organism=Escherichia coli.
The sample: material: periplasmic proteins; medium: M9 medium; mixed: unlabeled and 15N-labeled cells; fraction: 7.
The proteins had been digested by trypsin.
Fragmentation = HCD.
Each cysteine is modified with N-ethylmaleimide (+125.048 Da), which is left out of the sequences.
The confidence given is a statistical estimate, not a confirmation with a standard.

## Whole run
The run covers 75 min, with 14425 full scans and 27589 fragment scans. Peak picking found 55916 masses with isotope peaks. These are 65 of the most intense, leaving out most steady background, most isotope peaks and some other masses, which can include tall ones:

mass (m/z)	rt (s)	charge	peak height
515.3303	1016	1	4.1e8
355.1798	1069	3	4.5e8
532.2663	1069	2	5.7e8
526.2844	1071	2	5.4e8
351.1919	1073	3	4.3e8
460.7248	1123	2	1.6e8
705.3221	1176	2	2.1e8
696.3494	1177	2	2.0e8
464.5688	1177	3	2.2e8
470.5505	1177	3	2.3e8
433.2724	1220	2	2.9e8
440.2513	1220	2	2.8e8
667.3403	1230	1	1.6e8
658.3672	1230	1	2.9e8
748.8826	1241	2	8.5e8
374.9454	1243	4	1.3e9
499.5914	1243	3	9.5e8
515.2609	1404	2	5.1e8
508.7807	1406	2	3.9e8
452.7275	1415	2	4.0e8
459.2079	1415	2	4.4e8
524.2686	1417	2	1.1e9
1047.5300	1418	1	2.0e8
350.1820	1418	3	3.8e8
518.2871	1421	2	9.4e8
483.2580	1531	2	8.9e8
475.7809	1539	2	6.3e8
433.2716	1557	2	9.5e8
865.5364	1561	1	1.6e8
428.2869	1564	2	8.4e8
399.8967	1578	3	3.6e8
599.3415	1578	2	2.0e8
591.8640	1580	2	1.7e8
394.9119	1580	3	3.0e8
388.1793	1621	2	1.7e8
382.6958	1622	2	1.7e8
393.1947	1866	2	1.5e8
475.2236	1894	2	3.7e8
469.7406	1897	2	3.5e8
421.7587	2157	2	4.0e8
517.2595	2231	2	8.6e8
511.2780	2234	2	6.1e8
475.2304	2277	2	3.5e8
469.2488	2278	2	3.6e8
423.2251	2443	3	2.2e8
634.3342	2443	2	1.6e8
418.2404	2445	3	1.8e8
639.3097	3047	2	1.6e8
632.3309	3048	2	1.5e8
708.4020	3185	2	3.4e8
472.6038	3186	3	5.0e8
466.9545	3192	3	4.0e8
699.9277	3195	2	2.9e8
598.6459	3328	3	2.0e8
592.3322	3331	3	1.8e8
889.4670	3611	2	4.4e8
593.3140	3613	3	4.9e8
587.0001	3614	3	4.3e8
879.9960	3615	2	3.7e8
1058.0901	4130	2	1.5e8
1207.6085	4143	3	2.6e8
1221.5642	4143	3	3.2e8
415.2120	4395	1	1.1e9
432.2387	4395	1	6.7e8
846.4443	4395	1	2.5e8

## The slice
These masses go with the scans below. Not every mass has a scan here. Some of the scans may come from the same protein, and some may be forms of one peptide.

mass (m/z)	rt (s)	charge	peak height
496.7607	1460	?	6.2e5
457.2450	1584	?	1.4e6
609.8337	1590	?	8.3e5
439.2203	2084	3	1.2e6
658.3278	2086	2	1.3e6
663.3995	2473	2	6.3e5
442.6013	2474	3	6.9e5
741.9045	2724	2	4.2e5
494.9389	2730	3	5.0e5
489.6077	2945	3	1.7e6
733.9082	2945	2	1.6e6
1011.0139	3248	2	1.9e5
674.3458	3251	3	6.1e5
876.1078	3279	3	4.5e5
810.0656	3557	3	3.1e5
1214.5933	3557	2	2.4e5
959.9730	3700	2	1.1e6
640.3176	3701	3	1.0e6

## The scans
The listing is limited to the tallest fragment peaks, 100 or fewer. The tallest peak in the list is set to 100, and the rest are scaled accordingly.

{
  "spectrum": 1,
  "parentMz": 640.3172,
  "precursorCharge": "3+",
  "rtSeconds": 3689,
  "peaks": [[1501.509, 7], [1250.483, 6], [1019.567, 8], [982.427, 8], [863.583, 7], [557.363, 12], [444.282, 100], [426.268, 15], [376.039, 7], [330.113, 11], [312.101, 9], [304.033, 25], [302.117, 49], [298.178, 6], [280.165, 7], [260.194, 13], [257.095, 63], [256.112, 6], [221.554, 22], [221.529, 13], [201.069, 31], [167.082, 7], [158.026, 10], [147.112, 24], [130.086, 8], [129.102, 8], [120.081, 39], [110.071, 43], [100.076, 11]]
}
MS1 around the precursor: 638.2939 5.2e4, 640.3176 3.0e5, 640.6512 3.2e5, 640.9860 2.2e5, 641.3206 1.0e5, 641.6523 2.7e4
What each peak is:
147.112,y(1) +K
260.194,y(2) +L
444.282,y(4) +PS
557.363,y(5) +I
1019.567,y(9)
330.113,b(2) +CT
129.102,y(1)-H2O
130.086,y(1)-NH3
426.268,y(4)-H2O
312.101,b(2)-H2O
201.069,a(1)
302.117,a(2)
110.071,H immonium
120.081,F immonium
Putative IDs:
1) CTFTNHAFDSLIPSLK (confidence 0.90)

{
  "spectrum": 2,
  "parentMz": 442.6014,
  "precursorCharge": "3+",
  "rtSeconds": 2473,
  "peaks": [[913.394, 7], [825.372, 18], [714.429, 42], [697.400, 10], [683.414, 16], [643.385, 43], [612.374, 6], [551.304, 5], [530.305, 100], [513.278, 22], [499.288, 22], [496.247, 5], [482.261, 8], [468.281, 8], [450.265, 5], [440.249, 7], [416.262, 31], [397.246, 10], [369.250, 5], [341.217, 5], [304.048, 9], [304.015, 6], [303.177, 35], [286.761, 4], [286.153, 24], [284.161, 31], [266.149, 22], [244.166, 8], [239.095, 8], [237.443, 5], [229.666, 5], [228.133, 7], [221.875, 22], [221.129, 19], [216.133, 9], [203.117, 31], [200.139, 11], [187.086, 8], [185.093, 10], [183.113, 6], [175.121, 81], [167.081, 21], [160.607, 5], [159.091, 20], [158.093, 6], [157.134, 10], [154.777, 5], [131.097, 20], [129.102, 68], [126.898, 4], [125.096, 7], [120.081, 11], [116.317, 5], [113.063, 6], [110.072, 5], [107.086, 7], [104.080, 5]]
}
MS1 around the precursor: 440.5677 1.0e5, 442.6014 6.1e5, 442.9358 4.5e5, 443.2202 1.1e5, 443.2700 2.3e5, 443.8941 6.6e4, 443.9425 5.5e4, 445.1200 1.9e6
What each peak is:
175.121,y(1) +R
303.177,y(2) +Q
416.262,y(3) +I
530.305,y(4) +N
643.385,y(5) +L
714.429,y(6) +A
216.133,b(2) +SK
499.288,b(5) +PSV
612.374,b(6) +L
683.414,b(7) +A
158.093,y(1)-NH3
286.153,y(2)-NH3
513.278,y(4)-NH3
697.400,y(6)-NH3
482.261,b(5)-NH3
167.081,PS-H2O internal
185.093,PS internal
200.139,LN-CO internal
228.133,LN internal
266.149,PSV-H2O internal
284.161,PSV internal
341.217,LNI internal
397.246,PSVL internal
468.281,PSVLA internal
Putative IDs:
1) SKPSVLALNIQR (confidence 0.95)

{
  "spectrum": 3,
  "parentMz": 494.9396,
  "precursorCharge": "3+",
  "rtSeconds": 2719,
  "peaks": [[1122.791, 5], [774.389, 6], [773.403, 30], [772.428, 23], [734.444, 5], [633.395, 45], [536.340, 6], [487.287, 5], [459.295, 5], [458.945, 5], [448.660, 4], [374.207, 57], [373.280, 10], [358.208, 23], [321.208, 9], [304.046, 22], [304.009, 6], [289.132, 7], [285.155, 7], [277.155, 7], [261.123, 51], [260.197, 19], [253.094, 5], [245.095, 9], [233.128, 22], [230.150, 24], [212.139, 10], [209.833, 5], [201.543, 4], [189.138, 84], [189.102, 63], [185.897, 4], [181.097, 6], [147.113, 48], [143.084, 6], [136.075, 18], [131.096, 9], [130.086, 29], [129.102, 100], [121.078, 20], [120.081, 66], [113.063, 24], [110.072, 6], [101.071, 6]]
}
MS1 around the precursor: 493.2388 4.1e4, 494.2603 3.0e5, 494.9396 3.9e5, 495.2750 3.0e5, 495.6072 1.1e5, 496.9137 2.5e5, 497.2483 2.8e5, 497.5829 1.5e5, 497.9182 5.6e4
What each peak is:
147.113,y(1) +K
260.197,y(2) +I
373.280,y(3) +L
536.340,y(4) +Y
633.395,y(5) +P
734.444,y(6) +T
230.150,b(2) +TK
358.208,b(3) +Q
129.102,y(1)-H2O
130.086,y(1)-NH3
212.139,b(2)-H2O
374.207,PYL internal
487.287,PYLI internal
101.071,Q immonium
120.081,F immonium
136.075,Y immonium
Putative IDs:
1) TKQPM(+15.99)FTPYLIK (confidence 0.99)

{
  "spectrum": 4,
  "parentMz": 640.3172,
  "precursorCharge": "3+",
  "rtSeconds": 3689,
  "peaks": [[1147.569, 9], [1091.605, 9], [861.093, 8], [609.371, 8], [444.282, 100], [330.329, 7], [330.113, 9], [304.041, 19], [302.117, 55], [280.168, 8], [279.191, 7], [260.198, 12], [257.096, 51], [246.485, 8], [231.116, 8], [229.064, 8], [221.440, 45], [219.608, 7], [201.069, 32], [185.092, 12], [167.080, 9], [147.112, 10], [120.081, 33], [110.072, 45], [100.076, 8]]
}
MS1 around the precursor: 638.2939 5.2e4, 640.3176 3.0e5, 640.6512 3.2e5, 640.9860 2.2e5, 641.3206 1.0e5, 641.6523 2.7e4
Same precursor as scan 1 and at about the same time. Recurring here: that scan's b(2), y(1), y(2) and y(4).
What each peak is:
147.112,y(1) +K
260.198,y(2) +L
444.282,y(4) +PS
279.191,y(5)^2 +I
330.113,b(2) +CT
201.069,a(1)
302.117,a(2)
185.092,PS internal
110.072,H immonium
120.081,F immonium
Putative IDs:
1) CTFTNHAFDSLIPSLK (confidence 0.75)

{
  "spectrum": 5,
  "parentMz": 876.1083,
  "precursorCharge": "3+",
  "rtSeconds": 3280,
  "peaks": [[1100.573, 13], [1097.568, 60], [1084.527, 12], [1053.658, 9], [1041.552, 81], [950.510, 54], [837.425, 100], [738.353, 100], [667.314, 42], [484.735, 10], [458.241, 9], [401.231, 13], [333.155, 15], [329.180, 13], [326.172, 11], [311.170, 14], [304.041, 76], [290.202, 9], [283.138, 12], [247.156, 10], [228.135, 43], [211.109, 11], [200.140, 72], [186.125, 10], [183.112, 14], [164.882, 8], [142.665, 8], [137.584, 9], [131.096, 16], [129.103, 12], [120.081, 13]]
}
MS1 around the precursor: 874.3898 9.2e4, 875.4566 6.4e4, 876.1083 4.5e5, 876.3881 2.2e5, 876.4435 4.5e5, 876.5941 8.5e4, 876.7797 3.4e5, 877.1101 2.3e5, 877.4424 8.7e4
What each peak is:
667.314,y(5)
738.353,y(6) +A
837.425,y(7) +V
950.510,y(8) +L
1097.568,y(9) +F
228.135,b(2) +NL
329.180,b(3) +T
1100.573,b(10)
211.109,b(2)-NH3
311.170,b(3)-H2O
458.241,b(4)-H2O
200.140,a(2)
186.125,GK internal
283.138,PNA internal
326.172,PID internal
120.081,F immonium
Putative IDs:
1) NLTFNGKPIDPNAM(+15.99)FLVATNNYR (confidence 0.90)

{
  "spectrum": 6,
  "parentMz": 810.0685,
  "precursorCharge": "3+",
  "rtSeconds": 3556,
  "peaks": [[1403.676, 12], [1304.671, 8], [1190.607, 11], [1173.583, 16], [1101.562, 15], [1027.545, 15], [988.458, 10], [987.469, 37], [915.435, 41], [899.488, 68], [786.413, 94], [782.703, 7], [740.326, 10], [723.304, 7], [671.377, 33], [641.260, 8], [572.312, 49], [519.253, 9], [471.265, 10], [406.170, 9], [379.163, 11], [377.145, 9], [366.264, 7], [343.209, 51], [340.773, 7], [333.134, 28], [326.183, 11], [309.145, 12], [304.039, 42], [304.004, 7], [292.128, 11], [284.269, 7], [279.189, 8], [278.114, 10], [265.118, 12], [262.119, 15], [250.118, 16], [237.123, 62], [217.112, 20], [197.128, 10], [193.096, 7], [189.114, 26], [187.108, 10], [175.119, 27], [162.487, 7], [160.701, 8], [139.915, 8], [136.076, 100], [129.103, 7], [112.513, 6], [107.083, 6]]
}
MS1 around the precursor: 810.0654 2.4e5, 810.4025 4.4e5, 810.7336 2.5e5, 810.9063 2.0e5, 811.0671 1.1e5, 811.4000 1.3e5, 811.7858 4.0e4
What each peak is:
175.119,y(1) +R
343.209,y(3) +PA
471.265,y(4) +Q
572.312,y(5) +T
671.377,y(6) +V
786.413,y(7) +D
899.488,y(8) +I
1027.545,y(9) +Q
1190.607,y(10) +Y
1304.671,y(11) +N
265.118,b(2) +TY
379.163,b(3) +N
641.260,b(5) +FD
740.326,b(6) +V
326.183,y(3)-NH3
1173.583,y(10)-NH3
723.304,b(6)-NH3
237.123,a(2)
250.118,YN-CO internal
262.119,NF internal
278.114,YN internal
292.128,YQ internal
377.145,NFD internal
406.170,NYQ internal
519.253,NYQI internal
136.076,Y immonium
Putative IDs:
1) TYNFDVIDGVNYQIDVTQPAR (confidence 0.99)

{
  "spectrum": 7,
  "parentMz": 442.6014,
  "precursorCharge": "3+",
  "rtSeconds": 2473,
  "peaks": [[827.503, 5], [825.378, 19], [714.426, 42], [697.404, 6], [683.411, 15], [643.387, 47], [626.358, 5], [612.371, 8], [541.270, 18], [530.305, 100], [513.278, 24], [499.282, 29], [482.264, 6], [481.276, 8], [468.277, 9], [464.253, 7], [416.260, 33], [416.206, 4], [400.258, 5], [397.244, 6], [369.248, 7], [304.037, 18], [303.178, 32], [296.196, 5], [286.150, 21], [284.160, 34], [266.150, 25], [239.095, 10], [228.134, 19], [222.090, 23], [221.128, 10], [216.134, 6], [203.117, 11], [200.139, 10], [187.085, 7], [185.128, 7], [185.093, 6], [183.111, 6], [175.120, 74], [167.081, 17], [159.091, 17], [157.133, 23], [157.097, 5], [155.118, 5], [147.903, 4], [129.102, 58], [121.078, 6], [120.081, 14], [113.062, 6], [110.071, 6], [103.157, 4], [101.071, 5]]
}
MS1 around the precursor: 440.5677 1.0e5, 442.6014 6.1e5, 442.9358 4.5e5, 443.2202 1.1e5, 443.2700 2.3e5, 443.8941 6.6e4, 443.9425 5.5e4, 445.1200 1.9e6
The same precursor as scan 2 and at about the same time. Recurring here: that scan's b(6), b(7), y(1), y(2), y(3), y(4), y(5) and y(6).
What each peak is:
175.120,y(1) +R
303.178,y(2) +Q
416.260,y(3) +I
530.305,y(4) +N
643.387,y(5) +L
714.426,y(6) +A
827.503,y(7) +L
216.134,b(2) +SK
157.097,b(3)^2 +P
499.282,b(5) +SV
612.371,b(6) +L
683.411,b(7) +A
286.150,y(2)-NH3
513.278,y(4)-NH3
626.358,y(5)-NH3
697.404,y(6)-NH3
481.276,b(5)-H2O
482.264,b(5)-NH3
157.133,LA-CO internal
167.081,PS-H2O internal
185.093,PS internal
185.128,LA internal
200.139,LN-CO internal
228.134,LN internal
266.150,PSV-H2O internal
284.160,PSV internal
397.244,PSVL internal
101.071,Q immonium
Putative IDs:
1) SKPSVLALNIQR (confidence 0.98)

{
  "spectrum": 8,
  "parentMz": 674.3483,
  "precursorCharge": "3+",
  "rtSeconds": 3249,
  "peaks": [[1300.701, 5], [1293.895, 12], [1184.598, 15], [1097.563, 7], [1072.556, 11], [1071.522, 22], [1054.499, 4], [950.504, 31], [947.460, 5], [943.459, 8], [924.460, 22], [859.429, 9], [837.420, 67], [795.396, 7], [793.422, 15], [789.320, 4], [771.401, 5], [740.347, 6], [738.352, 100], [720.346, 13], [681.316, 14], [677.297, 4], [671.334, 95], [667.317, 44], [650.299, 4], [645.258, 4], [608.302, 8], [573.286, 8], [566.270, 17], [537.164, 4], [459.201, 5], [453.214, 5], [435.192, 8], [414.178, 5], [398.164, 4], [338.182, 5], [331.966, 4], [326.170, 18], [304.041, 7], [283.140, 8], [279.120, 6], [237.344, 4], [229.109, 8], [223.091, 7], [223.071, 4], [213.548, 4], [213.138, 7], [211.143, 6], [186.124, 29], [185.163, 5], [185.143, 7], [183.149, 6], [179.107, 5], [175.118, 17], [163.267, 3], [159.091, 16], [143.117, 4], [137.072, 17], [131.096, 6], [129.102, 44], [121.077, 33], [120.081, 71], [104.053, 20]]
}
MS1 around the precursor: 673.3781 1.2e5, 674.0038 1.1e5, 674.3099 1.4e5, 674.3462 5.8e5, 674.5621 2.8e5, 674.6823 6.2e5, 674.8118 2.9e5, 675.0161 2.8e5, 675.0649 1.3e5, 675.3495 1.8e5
Compared with scan 5, the neutral mass is about 605.28 Da lighter. Shared peaks include scan 5's y(5), y(6), y(7), y(8) and y(9).
What each peak is:
175.118,y(1) +R
338.182,y(2) +Y
566.270,y(4) +NN
667.317,y(5) +T
738.352,y(6) +A
837.420,y(7) +V
950.504,y(8) +L
1097.563,y(9) +F
186.124,b(2) +GK
793.422,b(8)
924.460,b(9) +M
1071.522,b(10) +F
1184.598,b(11) +L
435.192,y(3)-NH3
720.346,y(6)-H2O
1054.499,b(10)-NH3
183.149,PI-CO internal
211.143,PI internal
283.140,PNA internal
326.170,PID internal
398.164,DPNA internal
414.178,PNAM internal
608.302,PIDPNA internal
104.053,M immonium
120.081,F immonium
Putative IDs:
1) GKPIDPNAMFLVATNNYR (confidence 0.99)

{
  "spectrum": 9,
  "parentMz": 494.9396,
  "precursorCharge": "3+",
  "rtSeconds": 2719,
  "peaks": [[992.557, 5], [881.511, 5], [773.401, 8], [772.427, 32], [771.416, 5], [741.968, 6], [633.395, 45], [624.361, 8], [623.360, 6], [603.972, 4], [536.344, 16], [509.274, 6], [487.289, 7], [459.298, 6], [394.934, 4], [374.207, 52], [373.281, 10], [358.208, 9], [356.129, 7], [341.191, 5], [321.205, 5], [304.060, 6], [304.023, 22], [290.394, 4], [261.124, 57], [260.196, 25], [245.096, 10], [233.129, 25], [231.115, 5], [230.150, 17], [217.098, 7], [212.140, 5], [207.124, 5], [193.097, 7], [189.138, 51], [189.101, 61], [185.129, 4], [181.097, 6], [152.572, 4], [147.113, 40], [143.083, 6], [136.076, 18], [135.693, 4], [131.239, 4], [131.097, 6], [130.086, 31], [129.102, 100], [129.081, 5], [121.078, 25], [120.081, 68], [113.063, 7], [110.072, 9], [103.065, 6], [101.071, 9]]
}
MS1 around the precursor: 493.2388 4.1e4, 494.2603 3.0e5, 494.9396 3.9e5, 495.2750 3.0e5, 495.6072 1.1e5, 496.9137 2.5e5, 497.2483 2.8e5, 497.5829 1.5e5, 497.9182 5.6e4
Same precursor as scan 3 and at about the same time. The peaks in common include scan 3's b(2), b(3), y(1), y(2), y(3), y(4) and y(5).
What each peak is:
147.113,y(1) +K
260.196,y(2) +I
373.281,y(3) +L
536.344,y(4) +Y
633.395,y(5) +P
881.511,y(7) +FT
230.150,b(2) +TK
358.208,b(3) +Q
129.102,y(1)-H2O
130.086,y(1)-NH3
212.140,b(2)-H2O
374.207,PYL internal
487.289,PYLI internal
101.071,Q immonium
120.081,F immonium
136.076,Y immonium
Putative IDs:
1) TKQPM(+15.99)FTPYLIK (confidence 0.99)

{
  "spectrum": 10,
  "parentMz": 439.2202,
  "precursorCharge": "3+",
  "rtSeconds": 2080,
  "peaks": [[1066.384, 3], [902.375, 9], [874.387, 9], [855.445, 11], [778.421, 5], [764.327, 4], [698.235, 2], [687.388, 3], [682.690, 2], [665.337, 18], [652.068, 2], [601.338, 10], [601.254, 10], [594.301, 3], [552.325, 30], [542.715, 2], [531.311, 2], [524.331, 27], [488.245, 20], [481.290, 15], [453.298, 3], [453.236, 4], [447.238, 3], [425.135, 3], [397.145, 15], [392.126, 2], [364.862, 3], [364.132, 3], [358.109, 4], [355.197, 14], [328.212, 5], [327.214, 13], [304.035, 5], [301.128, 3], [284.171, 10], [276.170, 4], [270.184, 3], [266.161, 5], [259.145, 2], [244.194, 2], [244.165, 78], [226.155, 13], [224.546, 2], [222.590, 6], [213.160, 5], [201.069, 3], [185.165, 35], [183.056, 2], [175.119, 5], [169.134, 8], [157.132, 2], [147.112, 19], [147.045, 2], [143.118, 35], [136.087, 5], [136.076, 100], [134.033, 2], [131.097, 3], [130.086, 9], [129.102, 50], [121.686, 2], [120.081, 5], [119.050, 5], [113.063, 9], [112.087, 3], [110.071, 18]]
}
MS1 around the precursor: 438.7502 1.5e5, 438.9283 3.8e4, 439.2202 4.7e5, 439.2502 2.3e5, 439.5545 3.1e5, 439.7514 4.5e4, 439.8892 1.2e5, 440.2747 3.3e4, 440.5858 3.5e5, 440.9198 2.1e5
What each peak is:
147.112,y(1) +K
244.165,y(2) +P
764.327,y(5) +YCE
327.214,b(3) +GIR
481.290,b(5) +PG
552.325,b(6) +A
129.102,y(1)-H2O
130.086,y(1)-NH3
226.155,y(2)-H2O
355.197,y(3)-H2O
143.118,a(2)
524.331,a(6)
358.109,CE internal
364.132,YC-CO internal
392.126,YC internal
112.087,R-NH3 immonium
136.076,Y immonium
Putative IDs:
1) GIRPGAYCEPK (confidence 0.99)

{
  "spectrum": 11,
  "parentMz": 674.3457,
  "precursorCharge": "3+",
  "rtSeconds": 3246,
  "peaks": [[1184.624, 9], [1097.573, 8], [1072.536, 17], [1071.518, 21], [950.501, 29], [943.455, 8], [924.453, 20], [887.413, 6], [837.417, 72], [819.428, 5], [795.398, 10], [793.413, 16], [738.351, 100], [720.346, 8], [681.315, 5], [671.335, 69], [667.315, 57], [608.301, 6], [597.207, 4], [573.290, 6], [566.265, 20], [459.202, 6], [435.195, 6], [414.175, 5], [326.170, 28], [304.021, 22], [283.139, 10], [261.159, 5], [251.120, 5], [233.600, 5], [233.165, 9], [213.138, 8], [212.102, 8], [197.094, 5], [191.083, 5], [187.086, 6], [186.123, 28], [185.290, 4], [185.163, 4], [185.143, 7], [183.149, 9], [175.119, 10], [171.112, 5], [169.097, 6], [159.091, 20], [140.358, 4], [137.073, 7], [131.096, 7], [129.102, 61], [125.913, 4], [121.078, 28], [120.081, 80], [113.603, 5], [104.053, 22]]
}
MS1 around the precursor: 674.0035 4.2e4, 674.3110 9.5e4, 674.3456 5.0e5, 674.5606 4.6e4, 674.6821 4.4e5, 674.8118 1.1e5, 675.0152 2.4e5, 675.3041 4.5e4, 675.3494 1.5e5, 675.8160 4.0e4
Same precursor as scan 8 and at about the same time. The peaks in common include that scan's b(11), y(1), y(4), y(5), y(6), y(7), y(8) and y(9).
What each peak is:
175.119,y(1) +R
566.265,y(4) +NNY
667.315,y(5) +T
738.351,y(6) +A
837.417,y(7) +V
950.501,y(8) +L
1097.573,y(9) +F
186.123,b(2) +GK
793.413,b(8)
924.453,b(9) +M
1071.518,b(10) +F
1184.624,b(11) +L
435.195,y(3)-NH3
720.346,y(6)-H2O
169.097,b(2)-NH3
171.112,VA internal
212.102,PN internal
233.165,FL-CO internal
261.159,FL internal
283.139,PNA internal
326.170,PID internal
608.301,PIDPNA internal
104.053,M immonium
120.081,F immonium
Putative IDs:
1) GKPIDPNAMFLVATNNYR (confidence 0.99)

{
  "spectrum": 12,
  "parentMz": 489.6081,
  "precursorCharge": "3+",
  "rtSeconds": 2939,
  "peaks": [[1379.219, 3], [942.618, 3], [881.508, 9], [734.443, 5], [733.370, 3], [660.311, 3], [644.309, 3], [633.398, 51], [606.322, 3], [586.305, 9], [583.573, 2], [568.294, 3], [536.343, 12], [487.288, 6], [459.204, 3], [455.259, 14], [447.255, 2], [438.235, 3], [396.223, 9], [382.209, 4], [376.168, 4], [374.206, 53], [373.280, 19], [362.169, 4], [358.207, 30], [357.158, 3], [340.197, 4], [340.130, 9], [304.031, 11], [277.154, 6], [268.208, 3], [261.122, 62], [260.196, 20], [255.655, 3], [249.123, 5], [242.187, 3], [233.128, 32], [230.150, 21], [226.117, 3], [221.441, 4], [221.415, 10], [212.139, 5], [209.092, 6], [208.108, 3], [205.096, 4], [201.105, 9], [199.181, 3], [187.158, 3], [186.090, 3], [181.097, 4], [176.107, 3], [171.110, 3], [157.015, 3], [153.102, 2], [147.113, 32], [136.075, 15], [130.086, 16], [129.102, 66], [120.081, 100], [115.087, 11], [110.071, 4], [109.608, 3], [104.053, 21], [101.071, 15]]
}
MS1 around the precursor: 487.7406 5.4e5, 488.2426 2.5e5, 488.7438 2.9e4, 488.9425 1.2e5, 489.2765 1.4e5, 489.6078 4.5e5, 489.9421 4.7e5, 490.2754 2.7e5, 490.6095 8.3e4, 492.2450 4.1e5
Against scan 3, this peptide measures about 15.99 Da lighter. Recurring here: scan 3's b(2), b(3), y(1), y(2), y(3), y(4), y(5) and y(6).
What each peak is:
147.113,y(1) +K
260.196,y(2) +I
373.280,y(3) +L
536.343,y(4) +Y
633.398,y(5) +P
734.443,y(6) +T
881.508,y(7) +F
230.150,b(2) +TK
358.207,b(3) +Q
455.259,b(4) +P
586.305,b(5) +M
733.370,b(6) +F
129.102,y(1)-H2O
130.086,y(1)-NH3
242.187,y(2)-H2O
212.139,b(2)-H2O
340.197,b(3)-H2O
438.235,b(4)-NH3
568.294,b(5)-H2O
226.117,QP internal
233.128,PY-CO internal
249.123,FT internal
261.122,PY internal
277.154,YL internal
357.158,QPM internal
362.169,TPY internal
374.206,PYL internal
376.168,PMF internal
487.288,PYLI internal
101.071,Q immonium
104.053,M immonium
120.081,F immonium
136.075,Y immonium
Putative IDs:
1) TKQPMFTPYLIK (confidence 0.99)

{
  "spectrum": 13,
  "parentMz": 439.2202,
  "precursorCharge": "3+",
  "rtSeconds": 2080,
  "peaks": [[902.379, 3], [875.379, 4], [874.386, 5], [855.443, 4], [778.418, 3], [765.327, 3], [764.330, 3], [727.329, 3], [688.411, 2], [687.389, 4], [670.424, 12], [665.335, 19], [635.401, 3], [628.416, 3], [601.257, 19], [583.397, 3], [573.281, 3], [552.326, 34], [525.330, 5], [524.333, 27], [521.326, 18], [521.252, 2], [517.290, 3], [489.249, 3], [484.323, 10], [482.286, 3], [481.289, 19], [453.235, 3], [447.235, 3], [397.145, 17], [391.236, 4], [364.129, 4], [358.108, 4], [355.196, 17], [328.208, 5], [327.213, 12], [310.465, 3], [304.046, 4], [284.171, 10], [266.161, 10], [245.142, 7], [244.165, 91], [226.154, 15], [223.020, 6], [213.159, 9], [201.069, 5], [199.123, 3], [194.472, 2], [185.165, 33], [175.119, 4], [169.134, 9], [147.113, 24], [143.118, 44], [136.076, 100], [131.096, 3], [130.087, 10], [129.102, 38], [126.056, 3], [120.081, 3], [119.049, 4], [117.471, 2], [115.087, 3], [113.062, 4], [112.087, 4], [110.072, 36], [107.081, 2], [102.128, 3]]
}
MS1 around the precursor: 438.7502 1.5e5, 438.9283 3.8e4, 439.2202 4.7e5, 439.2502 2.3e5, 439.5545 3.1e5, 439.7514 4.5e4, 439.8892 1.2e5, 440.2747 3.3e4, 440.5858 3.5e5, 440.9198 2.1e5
The same precursor as scan 10 and at about the same time. Shared peaks include that scan's b(3), b(5), b(6), y(1), y(2) and y(5).
What each peak is:
147.113,y(1) +K
244.165,y(2) +P
764.330,y(5) +YCE
327.213,b(3) +GIR
481.289,b(5) +PG
552.326,b(6) +A
129.102,y(1)-H2O
130.087,y(1)-NH3
226.154,y(2)-H2O
355.196,y(3)-H2O
874.386,y(7)-H2O
143.118,a(2)
524.333,a(6)
358.108,CE internal
112.087,R-NH3 immonium
136.076,Y immonium
Putative IDs:
1) GIRPGAYCEPK (confidence 0.99)

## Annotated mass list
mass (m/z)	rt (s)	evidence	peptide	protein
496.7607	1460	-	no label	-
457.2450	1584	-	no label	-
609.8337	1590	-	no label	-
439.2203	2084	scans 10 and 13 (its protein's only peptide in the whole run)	GIRPGAYCEPK	acnB (rests on one peptide)
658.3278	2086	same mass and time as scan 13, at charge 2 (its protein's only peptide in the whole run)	GIRPGAYCEPK	acnB (rests on one peptide)
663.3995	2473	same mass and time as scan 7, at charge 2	SKPSVLALNIQR	degP
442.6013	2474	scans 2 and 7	SKPSVLALNIQR	degP
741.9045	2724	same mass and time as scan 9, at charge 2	TKQPM(+15.99)FTPYLIK	cpdB
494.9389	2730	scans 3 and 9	TKQPM(+15.99)FTPYLIK	cpdB
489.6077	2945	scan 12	TKQPMFTPYLIK	cpdB
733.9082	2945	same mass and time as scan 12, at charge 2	TKQPMFTPYLIK	cpdB
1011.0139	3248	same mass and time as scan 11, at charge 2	GKPIDPNAMFLVATNNYR	cpdB
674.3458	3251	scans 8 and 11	GKPIDPNAMFLVATNNYR	cpdB
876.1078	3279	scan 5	NLTFNGKPIDPNAM(+15.99)FLVATNNYR	cpdB
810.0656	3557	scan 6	TYNFDVIDGVNYQIDVTQPAR	cpdB
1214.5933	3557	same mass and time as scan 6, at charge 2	TYNFDVIDGVNYQIDVTQPAR	cpdB
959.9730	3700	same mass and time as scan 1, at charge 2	CTFTNHAFDSLIPSLK	artJ
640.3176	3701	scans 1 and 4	CTFTNHAFDSLIPSLK	artJ

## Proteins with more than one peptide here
- Scans 3, 5, 6, 8, 9, 11 and 12: 4 peptides of 2',3'-cyclic-nucleotide 2'-phosphodiesterase/3'-nucleotidase (cpdB, P08331). These scans cover residues 147-158, 486-506 and 523-545 of its 647 residues.